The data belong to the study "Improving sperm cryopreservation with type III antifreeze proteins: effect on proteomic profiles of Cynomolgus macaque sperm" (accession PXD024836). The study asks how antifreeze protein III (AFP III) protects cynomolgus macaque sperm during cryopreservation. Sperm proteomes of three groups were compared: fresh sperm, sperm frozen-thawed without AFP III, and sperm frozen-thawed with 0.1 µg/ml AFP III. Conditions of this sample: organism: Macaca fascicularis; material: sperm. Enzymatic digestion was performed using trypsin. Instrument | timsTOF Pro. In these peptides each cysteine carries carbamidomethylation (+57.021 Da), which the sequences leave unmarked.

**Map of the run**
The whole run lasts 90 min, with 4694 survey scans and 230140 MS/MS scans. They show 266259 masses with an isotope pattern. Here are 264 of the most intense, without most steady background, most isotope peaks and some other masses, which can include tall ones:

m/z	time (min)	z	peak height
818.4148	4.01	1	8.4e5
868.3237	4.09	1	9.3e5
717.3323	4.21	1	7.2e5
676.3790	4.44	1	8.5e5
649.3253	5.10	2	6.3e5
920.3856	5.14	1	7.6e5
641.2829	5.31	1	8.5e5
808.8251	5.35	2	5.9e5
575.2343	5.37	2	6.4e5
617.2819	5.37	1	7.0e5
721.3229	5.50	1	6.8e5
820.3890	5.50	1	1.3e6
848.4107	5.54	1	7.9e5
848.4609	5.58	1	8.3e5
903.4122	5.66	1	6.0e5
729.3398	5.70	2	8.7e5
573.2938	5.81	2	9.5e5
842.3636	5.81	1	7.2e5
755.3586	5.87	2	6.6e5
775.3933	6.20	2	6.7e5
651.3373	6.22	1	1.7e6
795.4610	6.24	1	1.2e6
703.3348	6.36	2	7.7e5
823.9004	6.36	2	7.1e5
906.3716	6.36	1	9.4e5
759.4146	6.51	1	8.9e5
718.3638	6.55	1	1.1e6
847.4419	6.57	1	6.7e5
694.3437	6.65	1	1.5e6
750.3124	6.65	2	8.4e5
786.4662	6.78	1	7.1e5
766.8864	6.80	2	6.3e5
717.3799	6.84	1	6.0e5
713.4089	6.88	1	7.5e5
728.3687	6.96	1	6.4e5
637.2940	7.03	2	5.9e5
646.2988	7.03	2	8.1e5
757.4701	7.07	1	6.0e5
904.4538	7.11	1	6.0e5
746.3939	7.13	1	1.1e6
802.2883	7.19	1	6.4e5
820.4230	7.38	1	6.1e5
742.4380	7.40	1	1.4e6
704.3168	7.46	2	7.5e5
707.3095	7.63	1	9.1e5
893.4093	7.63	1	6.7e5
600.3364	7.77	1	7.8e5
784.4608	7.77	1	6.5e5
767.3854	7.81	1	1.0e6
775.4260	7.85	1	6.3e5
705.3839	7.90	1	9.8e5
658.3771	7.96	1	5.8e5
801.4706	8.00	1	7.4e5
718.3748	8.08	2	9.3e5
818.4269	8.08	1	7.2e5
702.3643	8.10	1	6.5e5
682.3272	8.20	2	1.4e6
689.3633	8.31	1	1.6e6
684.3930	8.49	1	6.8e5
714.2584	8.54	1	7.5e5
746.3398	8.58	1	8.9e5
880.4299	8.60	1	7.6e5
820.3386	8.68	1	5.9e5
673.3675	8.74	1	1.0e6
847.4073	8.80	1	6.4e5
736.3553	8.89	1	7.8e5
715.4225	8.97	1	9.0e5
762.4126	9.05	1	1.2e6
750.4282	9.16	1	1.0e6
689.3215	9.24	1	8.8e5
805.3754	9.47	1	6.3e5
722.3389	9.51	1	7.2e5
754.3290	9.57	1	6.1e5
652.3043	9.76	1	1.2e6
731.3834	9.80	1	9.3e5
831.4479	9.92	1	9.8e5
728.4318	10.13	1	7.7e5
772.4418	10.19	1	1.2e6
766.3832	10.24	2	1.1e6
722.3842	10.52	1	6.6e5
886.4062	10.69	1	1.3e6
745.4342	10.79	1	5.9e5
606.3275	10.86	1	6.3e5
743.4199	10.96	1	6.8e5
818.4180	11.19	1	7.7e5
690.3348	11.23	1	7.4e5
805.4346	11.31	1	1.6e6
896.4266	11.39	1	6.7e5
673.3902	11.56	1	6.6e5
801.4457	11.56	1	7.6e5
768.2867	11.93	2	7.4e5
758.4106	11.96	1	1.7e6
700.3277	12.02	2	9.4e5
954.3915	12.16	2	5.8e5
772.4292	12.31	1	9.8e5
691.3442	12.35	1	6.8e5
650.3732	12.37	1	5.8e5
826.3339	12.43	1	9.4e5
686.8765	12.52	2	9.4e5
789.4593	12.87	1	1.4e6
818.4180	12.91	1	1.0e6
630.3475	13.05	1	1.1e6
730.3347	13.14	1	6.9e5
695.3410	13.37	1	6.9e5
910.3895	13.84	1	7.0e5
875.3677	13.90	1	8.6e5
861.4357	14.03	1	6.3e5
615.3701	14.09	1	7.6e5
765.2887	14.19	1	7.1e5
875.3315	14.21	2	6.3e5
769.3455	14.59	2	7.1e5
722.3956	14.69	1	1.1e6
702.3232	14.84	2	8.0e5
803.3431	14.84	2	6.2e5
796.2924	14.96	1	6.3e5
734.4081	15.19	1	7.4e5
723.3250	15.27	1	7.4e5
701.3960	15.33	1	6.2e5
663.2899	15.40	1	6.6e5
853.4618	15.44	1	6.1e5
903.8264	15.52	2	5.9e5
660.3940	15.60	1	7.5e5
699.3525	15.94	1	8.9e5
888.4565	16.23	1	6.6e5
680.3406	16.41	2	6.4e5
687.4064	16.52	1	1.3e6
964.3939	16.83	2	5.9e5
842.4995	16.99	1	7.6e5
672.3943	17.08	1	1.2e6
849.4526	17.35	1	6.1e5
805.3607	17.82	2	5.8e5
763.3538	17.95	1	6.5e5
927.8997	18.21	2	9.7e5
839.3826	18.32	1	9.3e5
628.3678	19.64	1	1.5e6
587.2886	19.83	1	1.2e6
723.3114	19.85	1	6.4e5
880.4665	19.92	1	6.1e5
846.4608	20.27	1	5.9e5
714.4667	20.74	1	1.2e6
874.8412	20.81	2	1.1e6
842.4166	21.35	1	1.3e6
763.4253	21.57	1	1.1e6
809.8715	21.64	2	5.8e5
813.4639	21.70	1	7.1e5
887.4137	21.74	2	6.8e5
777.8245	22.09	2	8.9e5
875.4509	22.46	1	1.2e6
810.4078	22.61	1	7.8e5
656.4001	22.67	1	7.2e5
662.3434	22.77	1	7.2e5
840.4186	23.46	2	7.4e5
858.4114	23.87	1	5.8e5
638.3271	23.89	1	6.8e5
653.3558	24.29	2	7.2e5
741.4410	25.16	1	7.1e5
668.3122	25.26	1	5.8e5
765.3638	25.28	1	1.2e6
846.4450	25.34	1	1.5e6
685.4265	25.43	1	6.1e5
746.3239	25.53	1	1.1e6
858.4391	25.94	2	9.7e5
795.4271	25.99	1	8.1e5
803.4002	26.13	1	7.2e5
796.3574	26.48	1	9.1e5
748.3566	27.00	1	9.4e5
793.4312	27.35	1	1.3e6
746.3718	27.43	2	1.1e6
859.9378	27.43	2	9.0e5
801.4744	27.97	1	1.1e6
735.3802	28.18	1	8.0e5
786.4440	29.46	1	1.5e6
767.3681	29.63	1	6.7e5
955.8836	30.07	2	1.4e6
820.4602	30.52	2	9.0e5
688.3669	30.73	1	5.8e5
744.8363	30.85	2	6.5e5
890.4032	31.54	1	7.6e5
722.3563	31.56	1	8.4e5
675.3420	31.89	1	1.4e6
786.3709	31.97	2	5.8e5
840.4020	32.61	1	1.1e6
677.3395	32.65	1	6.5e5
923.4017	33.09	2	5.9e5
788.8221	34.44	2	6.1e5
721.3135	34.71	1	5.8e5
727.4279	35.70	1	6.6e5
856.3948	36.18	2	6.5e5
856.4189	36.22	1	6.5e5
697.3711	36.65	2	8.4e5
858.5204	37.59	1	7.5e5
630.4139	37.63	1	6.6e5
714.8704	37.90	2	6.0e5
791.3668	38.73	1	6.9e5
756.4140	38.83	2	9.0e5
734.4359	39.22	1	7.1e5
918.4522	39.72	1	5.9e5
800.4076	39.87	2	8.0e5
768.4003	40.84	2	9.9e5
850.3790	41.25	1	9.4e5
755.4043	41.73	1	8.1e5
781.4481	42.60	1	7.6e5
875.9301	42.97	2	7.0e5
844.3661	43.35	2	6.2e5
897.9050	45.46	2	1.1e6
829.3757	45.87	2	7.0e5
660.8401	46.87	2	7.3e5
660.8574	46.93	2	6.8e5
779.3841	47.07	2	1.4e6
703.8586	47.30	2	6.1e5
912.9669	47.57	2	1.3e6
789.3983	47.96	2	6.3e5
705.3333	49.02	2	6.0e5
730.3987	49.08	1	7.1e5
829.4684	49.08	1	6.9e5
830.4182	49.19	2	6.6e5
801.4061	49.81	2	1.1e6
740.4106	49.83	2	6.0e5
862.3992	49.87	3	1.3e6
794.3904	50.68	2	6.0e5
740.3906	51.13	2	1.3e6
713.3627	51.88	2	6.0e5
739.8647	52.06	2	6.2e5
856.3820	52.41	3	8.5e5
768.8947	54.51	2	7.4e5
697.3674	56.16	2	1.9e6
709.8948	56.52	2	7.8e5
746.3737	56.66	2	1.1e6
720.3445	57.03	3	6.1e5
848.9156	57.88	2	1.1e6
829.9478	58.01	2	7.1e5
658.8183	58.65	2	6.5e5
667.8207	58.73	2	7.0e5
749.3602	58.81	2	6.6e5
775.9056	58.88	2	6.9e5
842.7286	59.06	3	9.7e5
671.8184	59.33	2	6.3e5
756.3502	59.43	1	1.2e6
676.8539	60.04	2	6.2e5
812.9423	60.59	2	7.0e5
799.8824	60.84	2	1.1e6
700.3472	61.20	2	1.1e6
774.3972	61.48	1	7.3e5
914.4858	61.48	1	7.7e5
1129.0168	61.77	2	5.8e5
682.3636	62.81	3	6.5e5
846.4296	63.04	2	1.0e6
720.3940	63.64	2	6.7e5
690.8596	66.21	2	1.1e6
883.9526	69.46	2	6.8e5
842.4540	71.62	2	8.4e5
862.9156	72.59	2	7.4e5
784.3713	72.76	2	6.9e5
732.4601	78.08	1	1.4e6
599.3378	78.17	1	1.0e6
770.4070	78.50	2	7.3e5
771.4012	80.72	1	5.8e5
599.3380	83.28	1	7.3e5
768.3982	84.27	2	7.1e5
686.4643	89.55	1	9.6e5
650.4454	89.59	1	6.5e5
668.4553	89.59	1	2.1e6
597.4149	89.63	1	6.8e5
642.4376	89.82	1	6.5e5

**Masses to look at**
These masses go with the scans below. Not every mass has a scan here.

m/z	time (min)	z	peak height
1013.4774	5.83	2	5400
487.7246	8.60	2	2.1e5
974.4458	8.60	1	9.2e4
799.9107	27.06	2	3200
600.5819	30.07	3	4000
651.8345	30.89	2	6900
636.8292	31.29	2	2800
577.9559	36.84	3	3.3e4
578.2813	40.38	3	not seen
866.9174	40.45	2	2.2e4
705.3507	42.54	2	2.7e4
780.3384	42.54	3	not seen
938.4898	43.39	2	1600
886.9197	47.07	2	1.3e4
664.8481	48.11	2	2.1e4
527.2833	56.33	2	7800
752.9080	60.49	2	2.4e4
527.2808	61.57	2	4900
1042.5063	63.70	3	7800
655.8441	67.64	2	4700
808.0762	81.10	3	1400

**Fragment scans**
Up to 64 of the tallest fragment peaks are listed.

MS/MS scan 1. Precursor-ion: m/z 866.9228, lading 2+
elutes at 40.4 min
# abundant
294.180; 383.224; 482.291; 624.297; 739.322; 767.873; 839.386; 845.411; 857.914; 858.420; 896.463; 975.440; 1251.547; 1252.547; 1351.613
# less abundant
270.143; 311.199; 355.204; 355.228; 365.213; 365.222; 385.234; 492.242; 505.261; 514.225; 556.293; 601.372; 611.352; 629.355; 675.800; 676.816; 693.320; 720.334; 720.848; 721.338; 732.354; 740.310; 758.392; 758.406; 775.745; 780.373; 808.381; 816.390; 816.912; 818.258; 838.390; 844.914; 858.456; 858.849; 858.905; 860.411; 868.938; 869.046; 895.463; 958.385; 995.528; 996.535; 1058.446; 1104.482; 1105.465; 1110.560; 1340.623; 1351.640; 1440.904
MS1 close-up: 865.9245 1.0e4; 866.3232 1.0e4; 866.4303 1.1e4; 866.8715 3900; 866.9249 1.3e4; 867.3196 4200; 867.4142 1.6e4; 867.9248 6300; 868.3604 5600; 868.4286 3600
Peaks accounted for:
b3 270.143
y2 294.180
a4 355.228
b4-H2O 365.222
b4 383.224
b5 482.291
y4-H2O 492.242
b6-H2O 611.352
y5 624.297
b6 629.355
y11^2 675.800
b13^2 720.334
y12^2 732.354
y6 739.322
b7 758.406
y13^2 767.873
y14^2 816.390
y7 838.390
p-H2O^2 857.914
p-NH3^2 858.420
b8 895.463
y8 975.440
y9 1104.482
y10 1251.547
y10 isotope 1252.547
Top candidate: TPALVFEHVN(deam)NTDFK [good] / TPALVFEHVNN(deam)TDFK [speculative]
Positional isomers that this scan does not fully resolve.

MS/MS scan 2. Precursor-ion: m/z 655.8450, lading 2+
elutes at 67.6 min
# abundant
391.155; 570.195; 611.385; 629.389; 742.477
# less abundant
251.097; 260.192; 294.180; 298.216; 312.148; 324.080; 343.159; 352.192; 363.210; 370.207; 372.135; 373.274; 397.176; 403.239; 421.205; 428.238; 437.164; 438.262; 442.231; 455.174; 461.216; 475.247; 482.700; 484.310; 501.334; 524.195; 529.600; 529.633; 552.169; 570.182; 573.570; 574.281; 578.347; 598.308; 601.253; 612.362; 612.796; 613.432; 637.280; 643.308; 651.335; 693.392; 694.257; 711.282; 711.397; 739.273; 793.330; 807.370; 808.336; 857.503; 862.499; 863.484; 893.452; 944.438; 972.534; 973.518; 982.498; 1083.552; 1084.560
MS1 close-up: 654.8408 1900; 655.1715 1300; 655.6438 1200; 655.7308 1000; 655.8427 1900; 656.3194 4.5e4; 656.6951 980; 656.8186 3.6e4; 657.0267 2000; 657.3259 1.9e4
Peaks accounted for:
y2 260.192
y3 373.274
b4-NH3 437.164
internal E(-h2o)DDI 455.174
y4-NH3 484.310
y4 501.334
y5-NH3 612.362
y5 629.389
y6 742.477
b7-NH3 793.330
y7 857.503
y8 972.534
y9 1083.552
y9 isotope 1084.560
Top candidate: QVE(-h2o)DDIQQLLK [fair] / QVED(-h2o)DIQQLLK [speculative]
Positional isomers that this scan does not fully resolve.

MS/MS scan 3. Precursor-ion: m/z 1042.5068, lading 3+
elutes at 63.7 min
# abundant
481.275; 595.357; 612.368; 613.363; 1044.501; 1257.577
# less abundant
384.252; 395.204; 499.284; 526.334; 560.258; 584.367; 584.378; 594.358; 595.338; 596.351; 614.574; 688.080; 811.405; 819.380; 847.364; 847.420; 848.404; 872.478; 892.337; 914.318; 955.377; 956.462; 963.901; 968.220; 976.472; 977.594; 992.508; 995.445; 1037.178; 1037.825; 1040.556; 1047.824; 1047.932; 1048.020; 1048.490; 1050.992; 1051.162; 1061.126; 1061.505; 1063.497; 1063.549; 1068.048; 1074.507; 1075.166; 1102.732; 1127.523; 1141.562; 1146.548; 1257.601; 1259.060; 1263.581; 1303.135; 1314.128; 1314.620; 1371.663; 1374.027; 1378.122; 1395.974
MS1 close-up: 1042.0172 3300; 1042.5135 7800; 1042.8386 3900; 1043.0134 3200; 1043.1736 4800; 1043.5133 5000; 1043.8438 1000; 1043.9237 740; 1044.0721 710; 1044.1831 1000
Peaks accounted for:
b5-H2O 481.275
b5 499.284
y4 560.258
b6-H2O 594.358
b6-NH3 595.338
b6 612.368
y14^2 811.405
b8 872.478
b19-H2O^2 1074.507
y19^2 1127.523
y10 1146.548
y21^2 1257.577
y22^2 1314.128
y22^2 isotope 1314.620
Top candidate: SLGQLLPYEPENYPHQLGEISSLPCQR [good]

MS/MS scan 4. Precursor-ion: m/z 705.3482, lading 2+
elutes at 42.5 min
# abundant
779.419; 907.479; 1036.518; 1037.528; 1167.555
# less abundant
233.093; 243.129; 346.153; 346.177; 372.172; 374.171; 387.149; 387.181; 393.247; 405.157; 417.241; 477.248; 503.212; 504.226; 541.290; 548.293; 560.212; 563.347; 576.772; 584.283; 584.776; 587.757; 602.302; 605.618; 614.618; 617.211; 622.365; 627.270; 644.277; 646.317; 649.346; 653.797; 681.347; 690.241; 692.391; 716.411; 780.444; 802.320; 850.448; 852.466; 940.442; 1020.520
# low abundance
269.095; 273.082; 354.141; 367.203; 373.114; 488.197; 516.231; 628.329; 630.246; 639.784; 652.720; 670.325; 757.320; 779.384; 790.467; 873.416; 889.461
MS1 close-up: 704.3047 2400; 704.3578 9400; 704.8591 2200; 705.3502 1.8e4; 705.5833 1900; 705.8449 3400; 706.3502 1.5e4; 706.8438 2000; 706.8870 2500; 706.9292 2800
Peaks accounted for:
b2 243.129
a3 346.177
b3 374.171
internal SEGL 387.181
y3 393.247
b4 503.212
y5 563.347
y11^2 584.283
y6 692.391
y7 779.419
y9-H2O 889.461
y9 907.479
y10 1036.518
y10 isotope 1037.528
y11 1167.555
Top candidate: LEMEGASEGLFVK [firm]

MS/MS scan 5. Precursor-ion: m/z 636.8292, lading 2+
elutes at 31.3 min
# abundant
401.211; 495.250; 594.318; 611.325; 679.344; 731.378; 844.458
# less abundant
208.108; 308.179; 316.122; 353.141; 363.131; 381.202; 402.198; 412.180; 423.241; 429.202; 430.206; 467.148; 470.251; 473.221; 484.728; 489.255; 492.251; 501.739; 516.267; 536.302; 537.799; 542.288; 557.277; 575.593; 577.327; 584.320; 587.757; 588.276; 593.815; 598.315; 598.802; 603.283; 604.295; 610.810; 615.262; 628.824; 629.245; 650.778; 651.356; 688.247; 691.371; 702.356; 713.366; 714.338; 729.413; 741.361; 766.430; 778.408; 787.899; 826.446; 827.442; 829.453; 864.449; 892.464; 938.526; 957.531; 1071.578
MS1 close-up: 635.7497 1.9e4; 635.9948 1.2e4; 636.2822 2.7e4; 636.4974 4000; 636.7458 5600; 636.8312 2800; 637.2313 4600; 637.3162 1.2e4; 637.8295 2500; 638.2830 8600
Peaks accounted for:
b3 316.122
b7-NH3^2 381.202
a4 401.211
b4-NH3 412.180
b4 429.202
y4 495.250
y9^2 536.302
b5 542.288
y10-H2O^2 584.320
y5 594.318
b6 679.344
y6-H2O 713.366
y6-NH3 714.338
y6 731.378
b7 778.408
y7-H2O 826.446
y7-NH3 827.442
y7 844.458
b8 892.464
y8 957.531
y9 1071.578
Top candidate: SNNLIHVNFSK [firm]

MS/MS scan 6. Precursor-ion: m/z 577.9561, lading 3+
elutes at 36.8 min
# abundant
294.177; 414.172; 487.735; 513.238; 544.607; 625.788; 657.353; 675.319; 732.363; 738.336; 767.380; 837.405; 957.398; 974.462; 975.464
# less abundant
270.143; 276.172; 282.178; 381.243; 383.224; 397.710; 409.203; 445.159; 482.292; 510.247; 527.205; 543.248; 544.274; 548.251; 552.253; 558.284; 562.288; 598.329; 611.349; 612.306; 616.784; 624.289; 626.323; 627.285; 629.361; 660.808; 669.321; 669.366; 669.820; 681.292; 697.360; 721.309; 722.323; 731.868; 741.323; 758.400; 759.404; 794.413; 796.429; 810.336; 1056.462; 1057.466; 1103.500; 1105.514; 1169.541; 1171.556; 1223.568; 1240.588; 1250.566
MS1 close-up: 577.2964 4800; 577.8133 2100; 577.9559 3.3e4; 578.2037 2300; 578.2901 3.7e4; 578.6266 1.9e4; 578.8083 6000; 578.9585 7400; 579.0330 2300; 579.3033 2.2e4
Compared with scan 1, this peptide measures about 0.98 Da lighter. The peaks in common include that scan's b3, b4, b5, b6, b7, y2 and y5. Moved by the same mass: scan 1's y6 to 738.336, y7 to 837.405, y8 to 974.462, y9 to 1103.500, y10 to 1250.566.
Peaks accounted for:
b3 270.143
internal PAL 282.178
y2 294.177
internal PALV 381.243
b4 383.224
y3 409.203
internal FEH 414.172
b5 482.292
y8^2 487.735
y4 510.247
internal VFEH 513.238
y9-H2O^2 543.248
y14^3 544.274
y14^3 isotope 544.607
y9^2 552.253
b6-H2O 611.349
y10-H2O^2 616.784
y5 624.289
y10^2 625.788
b6 629.361
internal PALVFE 657.353
y11^2 675.319
y6-NH3 721.309
y12^2 731.868
y12^2 isotope 732.363
y6 738.336
b7 758.400
y13^2 767.380
y7 837.405
y8 974.462
y8 isotope 975.464
y9 1103.500
y10 1250.566
Top candidate: TPALVFEHVNNTDFK [firm]

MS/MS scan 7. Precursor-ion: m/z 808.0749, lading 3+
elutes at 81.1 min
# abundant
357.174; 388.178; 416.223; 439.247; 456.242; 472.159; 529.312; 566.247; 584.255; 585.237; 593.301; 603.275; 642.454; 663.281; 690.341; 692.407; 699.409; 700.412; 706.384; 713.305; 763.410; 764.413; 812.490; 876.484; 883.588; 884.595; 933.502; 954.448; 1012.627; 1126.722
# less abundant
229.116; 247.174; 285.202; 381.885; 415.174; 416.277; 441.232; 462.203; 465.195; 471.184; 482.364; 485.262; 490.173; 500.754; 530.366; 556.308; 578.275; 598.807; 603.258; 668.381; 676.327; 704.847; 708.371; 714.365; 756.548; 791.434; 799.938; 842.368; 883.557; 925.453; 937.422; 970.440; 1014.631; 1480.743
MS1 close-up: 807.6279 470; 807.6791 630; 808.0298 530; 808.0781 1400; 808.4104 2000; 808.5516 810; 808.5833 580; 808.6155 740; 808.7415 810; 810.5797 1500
Peaks accounted for:
b2 229.116
b3 357.174
internal VSSN 388.178
y4-CH4SO 416.223
b4 456.242
y4-H2O 462.203
y5 593.301
y7-CH4SO 699.409
y6 706.384
y7 763.410
y8-CH4SO 812.490
y8 876.484
b9-NH3 925.453
y9 933.502
y14 1480.743
Top candidate: DLQVVSSNVGVEDFGLGLLM(ox)ASR [good]

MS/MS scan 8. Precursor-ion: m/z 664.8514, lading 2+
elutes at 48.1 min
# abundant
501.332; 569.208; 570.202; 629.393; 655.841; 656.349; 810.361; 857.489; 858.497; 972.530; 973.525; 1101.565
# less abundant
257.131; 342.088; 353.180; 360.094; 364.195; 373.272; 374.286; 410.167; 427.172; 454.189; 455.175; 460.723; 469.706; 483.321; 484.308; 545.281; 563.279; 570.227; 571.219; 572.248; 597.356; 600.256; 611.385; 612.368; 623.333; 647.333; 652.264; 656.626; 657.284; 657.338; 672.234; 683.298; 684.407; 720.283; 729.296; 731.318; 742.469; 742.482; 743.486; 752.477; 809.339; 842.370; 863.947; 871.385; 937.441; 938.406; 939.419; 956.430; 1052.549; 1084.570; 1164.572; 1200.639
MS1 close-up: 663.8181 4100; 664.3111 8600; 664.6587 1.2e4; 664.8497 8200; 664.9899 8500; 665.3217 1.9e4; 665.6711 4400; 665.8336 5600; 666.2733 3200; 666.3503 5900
Peaks accounted for:
y3 373.272
b4-H2O 454.189
b4-NH3 455.175
y4-NH3 484.308
y4 501.332
b5-H2O 569.208
b5-NH3 570.202
y5-NH3 612.368
y5 629.393
p-H2O^2 655.841
p-NH3^2 656.349
b6-NH3 683.298
y6 742.482
b7-H2O 810.361
y7 857.489
b8-H2O 938.406
b8-NH3 939.419
b8 956.430
y8 972.530
y9-NH3 1084.570
y9 1101.565
b10-H2O 1164.572
y10 1200.639
Top candidate: QVEDDIQQLLK [firm]

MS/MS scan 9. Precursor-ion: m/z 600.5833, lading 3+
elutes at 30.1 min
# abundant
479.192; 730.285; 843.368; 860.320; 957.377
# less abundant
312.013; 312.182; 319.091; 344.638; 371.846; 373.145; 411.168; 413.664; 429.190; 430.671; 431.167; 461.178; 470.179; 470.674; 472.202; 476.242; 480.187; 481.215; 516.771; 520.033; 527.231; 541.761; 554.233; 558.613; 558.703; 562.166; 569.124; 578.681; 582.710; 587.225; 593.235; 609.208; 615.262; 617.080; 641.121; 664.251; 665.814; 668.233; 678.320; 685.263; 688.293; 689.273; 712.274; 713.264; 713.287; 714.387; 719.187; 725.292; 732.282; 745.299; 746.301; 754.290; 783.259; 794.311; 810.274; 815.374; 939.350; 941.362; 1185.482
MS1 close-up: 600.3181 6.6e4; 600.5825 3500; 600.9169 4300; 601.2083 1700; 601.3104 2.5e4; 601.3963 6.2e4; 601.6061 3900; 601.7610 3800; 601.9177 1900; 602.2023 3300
Peaks accounted for:
y2 312.182
y5^2 344.638
b3-H2O 411.168
b3 429.190
y7^2 430.671
y8-H2O^2 470.179
y8-NH3^2 470.674
y3 472.202
y8^2 479.192
y9-NH3^2 527.231
y4 587.225
y10^2 593.235
b4 615.262
y5 688.293
b5-H2O 712.274
b5-NH3 713.264
b5 730.285
y6 745.299
a6 815.374
b6 843.368
y7 860.320
y8-H2O 939.350
y8 957.377
y10 1185.482
Top candidate: HQYWDIPDGTDCHR [firm]

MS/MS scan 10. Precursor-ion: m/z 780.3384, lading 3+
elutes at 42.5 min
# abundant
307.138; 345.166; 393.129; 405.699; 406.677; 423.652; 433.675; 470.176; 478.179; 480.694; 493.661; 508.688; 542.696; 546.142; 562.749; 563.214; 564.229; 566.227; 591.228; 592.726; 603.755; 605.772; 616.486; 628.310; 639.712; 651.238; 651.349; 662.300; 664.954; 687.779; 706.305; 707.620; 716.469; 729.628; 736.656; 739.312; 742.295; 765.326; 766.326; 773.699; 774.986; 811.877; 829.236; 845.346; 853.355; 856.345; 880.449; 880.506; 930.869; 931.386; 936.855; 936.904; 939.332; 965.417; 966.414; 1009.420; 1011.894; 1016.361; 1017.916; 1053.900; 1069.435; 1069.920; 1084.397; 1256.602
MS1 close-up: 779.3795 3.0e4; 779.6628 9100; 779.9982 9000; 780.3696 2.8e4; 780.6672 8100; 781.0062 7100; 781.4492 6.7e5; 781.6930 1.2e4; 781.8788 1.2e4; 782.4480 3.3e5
Peaks accounted for:
b8^2 478.179
b9^2 542.696
b5-NH3 563.214
b10^2 591.228
y10^2 628.310
y5 651.349
y7 880.449
b9 1084.397
Top candidate: RN(deam)GHNEMDEPMFTQPLMYK [fair] / RNGHN(deam)EMDEPMFTQPLMYK [speculative]
Positional isomers that this scan does not fully resolve.

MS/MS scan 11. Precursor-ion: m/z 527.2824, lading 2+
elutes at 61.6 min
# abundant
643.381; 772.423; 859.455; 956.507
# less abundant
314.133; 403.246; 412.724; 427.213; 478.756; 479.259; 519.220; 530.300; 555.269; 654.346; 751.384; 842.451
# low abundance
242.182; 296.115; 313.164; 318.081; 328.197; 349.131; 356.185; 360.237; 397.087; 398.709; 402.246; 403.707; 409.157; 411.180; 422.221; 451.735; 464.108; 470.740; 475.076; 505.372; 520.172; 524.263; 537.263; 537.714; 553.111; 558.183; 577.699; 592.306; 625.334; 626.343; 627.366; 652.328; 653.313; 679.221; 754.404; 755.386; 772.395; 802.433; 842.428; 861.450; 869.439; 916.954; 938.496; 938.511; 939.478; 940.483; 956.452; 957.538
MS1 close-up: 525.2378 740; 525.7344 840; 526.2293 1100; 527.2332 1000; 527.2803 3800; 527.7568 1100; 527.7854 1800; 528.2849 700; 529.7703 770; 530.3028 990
Peaks accounted for:
internal PSE 314.133
y3 402.246
b4 411.180
internal PSEL 427.213
y8^2 478.756
y8^2 isotope 479.259
b5 524.263
y4 530.300
internal PSELQ 555.269
y5 643.381
b6 652.328
b7 751.384
y6 772.423
y7-NH3 842.428
y7 859.455
y8-H2O 938.496
y8-NH3 939.478
y8-NH3 isotope 940.483
y8 956.507
Top candidate: PPSELQVQR [firm]

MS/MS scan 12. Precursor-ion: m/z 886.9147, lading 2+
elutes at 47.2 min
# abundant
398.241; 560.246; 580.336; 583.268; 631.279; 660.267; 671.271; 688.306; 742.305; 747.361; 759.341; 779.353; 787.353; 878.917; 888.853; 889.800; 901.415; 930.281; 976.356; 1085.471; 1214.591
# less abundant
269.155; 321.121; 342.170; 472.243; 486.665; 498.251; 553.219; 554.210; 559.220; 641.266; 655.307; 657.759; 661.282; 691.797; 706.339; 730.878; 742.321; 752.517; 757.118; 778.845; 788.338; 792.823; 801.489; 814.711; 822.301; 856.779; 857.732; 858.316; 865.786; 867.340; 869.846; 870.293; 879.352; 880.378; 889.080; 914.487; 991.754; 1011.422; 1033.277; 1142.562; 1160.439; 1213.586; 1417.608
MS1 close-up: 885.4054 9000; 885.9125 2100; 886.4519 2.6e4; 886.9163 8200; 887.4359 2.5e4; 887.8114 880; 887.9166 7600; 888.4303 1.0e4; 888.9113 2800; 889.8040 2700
Peaks accounted for:
y3 321.121
y6 560.246
y7 631.279
b6 660.267
y8-NH3 671.271
y8 688.306
b7-NH3 742.321
b7 759.341
y10 901.415
b11 1142.562
b12 1213.586
b12 isotope 1214.591
Top candidate: TNCNVAVINVGAPAAGMN [good]

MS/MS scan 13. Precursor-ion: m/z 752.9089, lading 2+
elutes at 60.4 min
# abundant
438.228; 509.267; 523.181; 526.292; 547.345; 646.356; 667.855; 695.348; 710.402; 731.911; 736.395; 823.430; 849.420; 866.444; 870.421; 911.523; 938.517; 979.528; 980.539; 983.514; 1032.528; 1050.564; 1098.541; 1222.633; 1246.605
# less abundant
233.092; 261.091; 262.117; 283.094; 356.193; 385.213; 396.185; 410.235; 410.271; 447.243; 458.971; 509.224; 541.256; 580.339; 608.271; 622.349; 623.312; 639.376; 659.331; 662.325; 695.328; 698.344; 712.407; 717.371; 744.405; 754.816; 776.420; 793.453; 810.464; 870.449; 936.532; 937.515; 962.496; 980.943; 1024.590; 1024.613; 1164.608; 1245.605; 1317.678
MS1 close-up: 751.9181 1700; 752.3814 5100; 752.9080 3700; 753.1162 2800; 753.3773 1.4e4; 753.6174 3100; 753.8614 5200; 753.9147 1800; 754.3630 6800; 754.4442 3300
Peaks accounted for:
b5-NH3 438.228
y4 509.267
b6 526.292
b7-NH3 622.349
b7 639.376
y11^2 667.855
y5 695.348
p-NH3^2 744.405
b8-NH3 793.453
y6-NH3 849.420
y6 866.444
y7-NH3 962.496
y7 979.528
y7 isotope 980.539
y8 1050.564
y9 1164.608
y11-NH3 1317.678
Top candidate: GILGNAIK(carb)WNFTK [good]

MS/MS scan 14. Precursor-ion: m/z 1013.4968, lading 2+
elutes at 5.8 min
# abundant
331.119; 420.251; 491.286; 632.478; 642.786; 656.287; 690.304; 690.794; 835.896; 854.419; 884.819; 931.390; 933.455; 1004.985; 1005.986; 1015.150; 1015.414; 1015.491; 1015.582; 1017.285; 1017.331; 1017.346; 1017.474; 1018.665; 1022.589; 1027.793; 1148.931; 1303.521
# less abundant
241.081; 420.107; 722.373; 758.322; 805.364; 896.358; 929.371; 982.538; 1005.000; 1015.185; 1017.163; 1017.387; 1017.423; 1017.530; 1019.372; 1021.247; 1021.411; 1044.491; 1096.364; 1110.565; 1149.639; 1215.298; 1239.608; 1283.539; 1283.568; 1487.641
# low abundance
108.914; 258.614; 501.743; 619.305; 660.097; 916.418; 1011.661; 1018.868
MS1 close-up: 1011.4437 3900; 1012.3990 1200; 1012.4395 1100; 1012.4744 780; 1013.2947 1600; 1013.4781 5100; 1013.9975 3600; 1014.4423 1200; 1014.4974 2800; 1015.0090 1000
Peaks accounted for:
y4 420.251
y5 491.286
y15^2 835.896
b8 916.418
y9 982.538
p-NH3^2 1005.000
b9 1044.491
Top candidate: ILEESSQEQKPEHASSVK [good]

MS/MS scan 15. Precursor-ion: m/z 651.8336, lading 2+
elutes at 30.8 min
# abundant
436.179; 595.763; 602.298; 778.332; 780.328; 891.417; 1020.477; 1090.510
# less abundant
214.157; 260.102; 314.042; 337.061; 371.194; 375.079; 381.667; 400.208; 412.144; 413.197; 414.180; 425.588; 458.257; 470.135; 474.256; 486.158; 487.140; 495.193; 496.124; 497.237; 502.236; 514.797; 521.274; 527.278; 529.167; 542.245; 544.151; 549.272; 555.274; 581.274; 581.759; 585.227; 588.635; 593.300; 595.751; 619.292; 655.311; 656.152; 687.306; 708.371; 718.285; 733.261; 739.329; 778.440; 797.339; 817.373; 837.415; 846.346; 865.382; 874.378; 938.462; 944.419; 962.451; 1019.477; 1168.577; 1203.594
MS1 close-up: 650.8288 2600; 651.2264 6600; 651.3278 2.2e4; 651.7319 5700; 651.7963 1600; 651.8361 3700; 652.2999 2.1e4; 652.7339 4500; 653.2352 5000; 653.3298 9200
Peaks accounted for:
y3 436.179
y4 549.272
y11-H2O^2 593.300
y11^2 602.298
y6 778.332
y7 891.417
y8 962.451
y9 1019.477
y10 1090.510
y11 1203.594
Top candidate: VLAGALNDICEK [firm]

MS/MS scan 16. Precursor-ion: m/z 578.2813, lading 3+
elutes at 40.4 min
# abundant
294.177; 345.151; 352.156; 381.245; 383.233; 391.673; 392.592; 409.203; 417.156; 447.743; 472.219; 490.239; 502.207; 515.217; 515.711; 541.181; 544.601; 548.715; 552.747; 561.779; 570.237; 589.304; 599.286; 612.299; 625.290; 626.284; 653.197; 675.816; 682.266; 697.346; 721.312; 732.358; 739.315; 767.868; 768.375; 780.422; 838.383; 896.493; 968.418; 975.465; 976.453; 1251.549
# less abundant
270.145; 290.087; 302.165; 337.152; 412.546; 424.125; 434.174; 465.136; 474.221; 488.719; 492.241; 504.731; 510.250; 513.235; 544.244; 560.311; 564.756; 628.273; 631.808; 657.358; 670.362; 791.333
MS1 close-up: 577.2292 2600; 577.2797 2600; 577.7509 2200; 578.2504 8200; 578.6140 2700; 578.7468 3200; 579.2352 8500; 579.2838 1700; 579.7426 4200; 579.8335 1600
Same neutral mass as scan 1, at another charge and at about the same time. A modification may sit on another residue here, which would move the fragments between the two sites. Shared peaks include that scan's b4, y2, y6, y7, y10, y11^2, y12^2 and y13^2.
Peaks accounted for:
b3 270.145
y2 294.177
internal PALV 381.245
b4 383.233
y3 409.203
y4-H2O 492.241
y4 510.250
y9-NH3^2 544.244
y14^3 544.601
y9^2 552.747
b11^2 612.299
y5 625.290
y10^2 626.284
internal PALVFE 657.358
y11^2 675.816
y6-H2O 721.312
y12^2 732.358
y6 739.315
y13^2 767.868
y13^2 isotope 768.375
y7 838.383
y8 975.465
y10 1251.549
Top candidate: TPALVFEHVNN(deam)TDFK [fair] / TPALVFEHVN(deam)NTDFK [speculative]
Positional isomers that this scan does not fully resolve.

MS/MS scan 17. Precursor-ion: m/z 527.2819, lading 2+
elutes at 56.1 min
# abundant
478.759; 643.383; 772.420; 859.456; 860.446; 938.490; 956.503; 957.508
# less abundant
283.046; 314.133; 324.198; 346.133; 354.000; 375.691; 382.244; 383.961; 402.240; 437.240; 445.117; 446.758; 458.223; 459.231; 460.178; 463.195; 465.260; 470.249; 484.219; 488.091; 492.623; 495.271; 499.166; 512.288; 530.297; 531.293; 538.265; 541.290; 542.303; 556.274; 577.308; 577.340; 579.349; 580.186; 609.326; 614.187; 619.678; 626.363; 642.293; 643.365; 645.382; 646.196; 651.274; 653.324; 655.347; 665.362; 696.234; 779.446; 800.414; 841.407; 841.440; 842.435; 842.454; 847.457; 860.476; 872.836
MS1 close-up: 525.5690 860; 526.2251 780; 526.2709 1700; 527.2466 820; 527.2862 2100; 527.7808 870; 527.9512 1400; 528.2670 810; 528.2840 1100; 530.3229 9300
The same precursor as scan 11, but 5 min earlier. The peaks in common include that scan's y3, y4, y5, y6, y7, y8 and y8^2.
Peaks accounted for:
internal PSE 314.133
y3 402.240
y8^2 478.759
y4-H2O 512.288
y4 530.297
y5 643.383
y6 772.420
y7-H2O 841.440
y7 859.456
y8-H2O 938.490
y8 956.503
Top candidate: PPSELQVQR [firm]

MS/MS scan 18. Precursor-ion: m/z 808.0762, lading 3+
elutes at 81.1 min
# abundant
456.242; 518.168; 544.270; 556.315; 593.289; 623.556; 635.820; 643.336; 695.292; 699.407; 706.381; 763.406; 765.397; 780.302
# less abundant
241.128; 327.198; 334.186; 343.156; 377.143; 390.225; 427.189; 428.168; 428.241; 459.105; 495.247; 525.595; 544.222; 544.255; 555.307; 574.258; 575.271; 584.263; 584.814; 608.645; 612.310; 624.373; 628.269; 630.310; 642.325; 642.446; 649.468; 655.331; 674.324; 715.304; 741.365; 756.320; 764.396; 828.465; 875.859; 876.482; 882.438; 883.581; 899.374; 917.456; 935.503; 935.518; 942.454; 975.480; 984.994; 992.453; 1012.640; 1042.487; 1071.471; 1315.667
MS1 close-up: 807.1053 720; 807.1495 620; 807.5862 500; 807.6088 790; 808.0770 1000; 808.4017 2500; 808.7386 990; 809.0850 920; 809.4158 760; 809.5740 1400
Same precursor as scan 7 and at about the same time. The peaks in common include scan 7's b4, y6, y7 and y8.
Peaks accounted for:
internal QVV 327.198
b4 456.242
b5 555.307
y7-CH4SO 699.407
y6 706.381
y7 763.406
y8 876.482
y17-NH3^2 882.438
y19-NH3^2 975.480
Top candidate: DLQVVSSNVGVEDFGLGLLM(ox)ASR [tentative]

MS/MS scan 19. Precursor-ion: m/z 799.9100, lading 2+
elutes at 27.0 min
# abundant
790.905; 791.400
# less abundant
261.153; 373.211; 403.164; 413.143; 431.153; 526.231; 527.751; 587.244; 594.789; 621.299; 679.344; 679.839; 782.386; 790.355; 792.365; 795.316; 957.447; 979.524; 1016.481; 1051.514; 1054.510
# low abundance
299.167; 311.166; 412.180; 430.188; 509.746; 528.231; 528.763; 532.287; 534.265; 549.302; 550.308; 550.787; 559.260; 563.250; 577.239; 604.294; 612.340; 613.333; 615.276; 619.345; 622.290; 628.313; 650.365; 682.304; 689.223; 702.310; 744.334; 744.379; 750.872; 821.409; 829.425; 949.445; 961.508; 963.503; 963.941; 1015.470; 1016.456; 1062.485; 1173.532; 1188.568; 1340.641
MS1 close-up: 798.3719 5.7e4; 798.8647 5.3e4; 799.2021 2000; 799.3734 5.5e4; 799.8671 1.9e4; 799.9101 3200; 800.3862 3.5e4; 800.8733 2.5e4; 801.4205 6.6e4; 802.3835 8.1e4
Peaks accounted for:
y2 261.153
b3 299.167
b5-NH3 532.287
y4 534.265
b5 549.302
b11-H2O^2 604.294
y5 621.299
b6 650.365
y12^2 679.344
p-H2O^2 790.905
p-NH3^2 791.400
y7 821.409
b9-NH3 961.508
y12-NH3 1340.641
Top candidate: QLGLHTQTVSCLNK [fair]

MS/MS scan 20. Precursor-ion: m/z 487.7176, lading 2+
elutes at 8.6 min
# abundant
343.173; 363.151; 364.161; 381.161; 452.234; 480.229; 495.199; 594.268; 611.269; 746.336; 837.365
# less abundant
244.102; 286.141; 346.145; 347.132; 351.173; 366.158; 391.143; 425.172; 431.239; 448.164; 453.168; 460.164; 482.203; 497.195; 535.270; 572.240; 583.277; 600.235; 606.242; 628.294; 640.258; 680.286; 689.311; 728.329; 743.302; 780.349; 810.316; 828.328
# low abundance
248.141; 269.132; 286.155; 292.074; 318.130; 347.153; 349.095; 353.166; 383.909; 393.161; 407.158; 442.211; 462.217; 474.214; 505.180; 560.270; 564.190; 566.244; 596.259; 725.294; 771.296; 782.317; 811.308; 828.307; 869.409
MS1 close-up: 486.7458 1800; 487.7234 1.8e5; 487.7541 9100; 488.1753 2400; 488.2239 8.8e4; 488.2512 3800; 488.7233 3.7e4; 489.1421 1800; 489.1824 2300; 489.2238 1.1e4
Peaks accounted for:
internal MC 292.074
internal GWV 343.173
y3-NH3 347.132
internal MCG 349.095
a3 353.166
b3-H2O 363.151
y3 364.161
b3 381.161
internal VMC 391.143
internal VMCG 448.164
a4 452.234
b4-H2O 462.217
internal GWVM 474.214
b4 480.229
y4 495.199
a5 583.277
y5 594.268
b5 611.269
a6 743.302
b6 771.296
y6 780.349
b7-H2O 810.316
b7 828.328
y7 837.365
Top candidate: HGWVMCGK [firm]

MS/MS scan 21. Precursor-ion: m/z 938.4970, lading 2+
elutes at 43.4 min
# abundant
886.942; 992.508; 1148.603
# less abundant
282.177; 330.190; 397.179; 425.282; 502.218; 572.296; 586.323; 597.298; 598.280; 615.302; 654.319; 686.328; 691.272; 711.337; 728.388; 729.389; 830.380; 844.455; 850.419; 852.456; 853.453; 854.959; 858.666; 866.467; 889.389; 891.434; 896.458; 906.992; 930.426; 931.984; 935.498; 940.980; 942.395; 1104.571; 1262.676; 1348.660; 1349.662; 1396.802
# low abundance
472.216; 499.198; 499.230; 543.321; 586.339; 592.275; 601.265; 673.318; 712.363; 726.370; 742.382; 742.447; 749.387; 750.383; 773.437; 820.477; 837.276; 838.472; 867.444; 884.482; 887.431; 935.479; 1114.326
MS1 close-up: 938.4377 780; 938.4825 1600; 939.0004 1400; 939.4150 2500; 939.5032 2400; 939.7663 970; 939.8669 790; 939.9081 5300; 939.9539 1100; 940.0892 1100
Peaks accounted for:
b4-H2O 397.179
b5 502.218
y5 543.321
b6-H2O 597.298
b6-NH3 598.280
b6 615.302
b7 728.388
b16^2 852.456
b9-H2O 866.467
b9-NH3 867.444
b9 884.482
y8 935.498
y9 992.508
b11 1104.571
y11 1148.603
Top candidate: VNNSSLIGVGYTQTLRPG [good]

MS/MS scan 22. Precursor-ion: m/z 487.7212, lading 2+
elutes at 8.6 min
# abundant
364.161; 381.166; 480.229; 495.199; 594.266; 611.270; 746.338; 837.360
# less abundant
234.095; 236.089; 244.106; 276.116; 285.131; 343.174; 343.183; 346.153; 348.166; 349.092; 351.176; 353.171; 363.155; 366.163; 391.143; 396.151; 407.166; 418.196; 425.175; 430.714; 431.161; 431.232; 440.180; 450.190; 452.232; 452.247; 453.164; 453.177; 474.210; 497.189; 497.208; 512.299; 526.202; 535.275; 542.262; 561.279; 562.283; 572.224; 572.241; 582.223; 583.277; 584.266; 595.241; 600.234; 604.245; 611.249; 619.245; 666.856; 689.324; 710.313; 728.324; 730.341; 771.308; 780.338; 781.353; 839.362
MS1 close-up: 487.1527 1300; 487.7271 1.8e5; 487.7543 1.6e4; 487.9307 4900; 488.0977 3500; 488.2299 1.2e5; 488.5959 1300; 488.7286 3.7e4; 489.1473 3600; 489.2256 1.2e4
Same precursor as scan 20 and at about the same time. Shared peaks include scan 20's b4, b5, b6, y3, y4, y5, y6 and y7.
Peaks accounted for:
internal GW 244.106
internal GWV 343.174
a3 353.171
b3-H2O 363.155
y3 364.161
b3 381.166
internal VMC 391.143
a4 452.232
internal GWVM 474.210
b4 480.229
y4 495.199
a5 583.277
y5 594.266
b5 611.270
b6 771.308
y6 780.338
y7 837.360
Top candidate: HGWVMCGK [good]

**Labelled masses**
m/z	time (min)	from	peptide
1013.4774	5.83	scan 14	ILEESSQEQKPEHASSVK
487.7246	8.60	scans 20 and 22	HGWVMCGK
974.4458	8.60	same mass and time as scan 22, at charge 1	HGWVMCGK
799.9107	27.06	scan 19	QLGLHTQTVSCLNK (uncertain)
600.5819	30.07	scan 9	HQYWDIPDGTDCHR
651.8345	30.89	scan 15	VLAGALNDICEK
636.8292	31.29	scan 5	SNNLIHVNFSK
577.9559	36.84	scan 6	TPALVFEHVNNTDFK
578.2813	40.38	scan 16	TPALVFEHVNN(deam)TDFK (site uncertain)
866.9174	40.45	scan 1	TPALVFEHVN(deam)NTDFK (site uncertain)
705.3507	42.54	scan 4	LEMEGASEGLFVK
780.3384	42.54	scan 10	RN(deam)GHNEMDEPMFTQPLMYK (uncertain)
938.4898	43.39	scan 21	VNNSSLIGVGYTQTLRPG
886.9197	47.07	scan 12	TNCNVAVINVGAPAAGMN
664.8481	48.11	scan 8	QVEDDIQQLLK
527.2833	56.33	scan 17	PPSELQVQR
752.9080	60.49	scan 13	GILGNAIK(carb)WNFTK
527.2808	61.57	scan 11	PPSELQVQR
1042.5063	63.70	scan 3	SLGQLLPYEPENYPHQLGEISSLPCQR
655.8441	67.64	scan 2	QVE(-h2o)DDIQQLLK (site uncertain)
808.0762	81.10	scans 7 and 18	DLQVVSSNVGVEDFGLGLLM(ox)ASR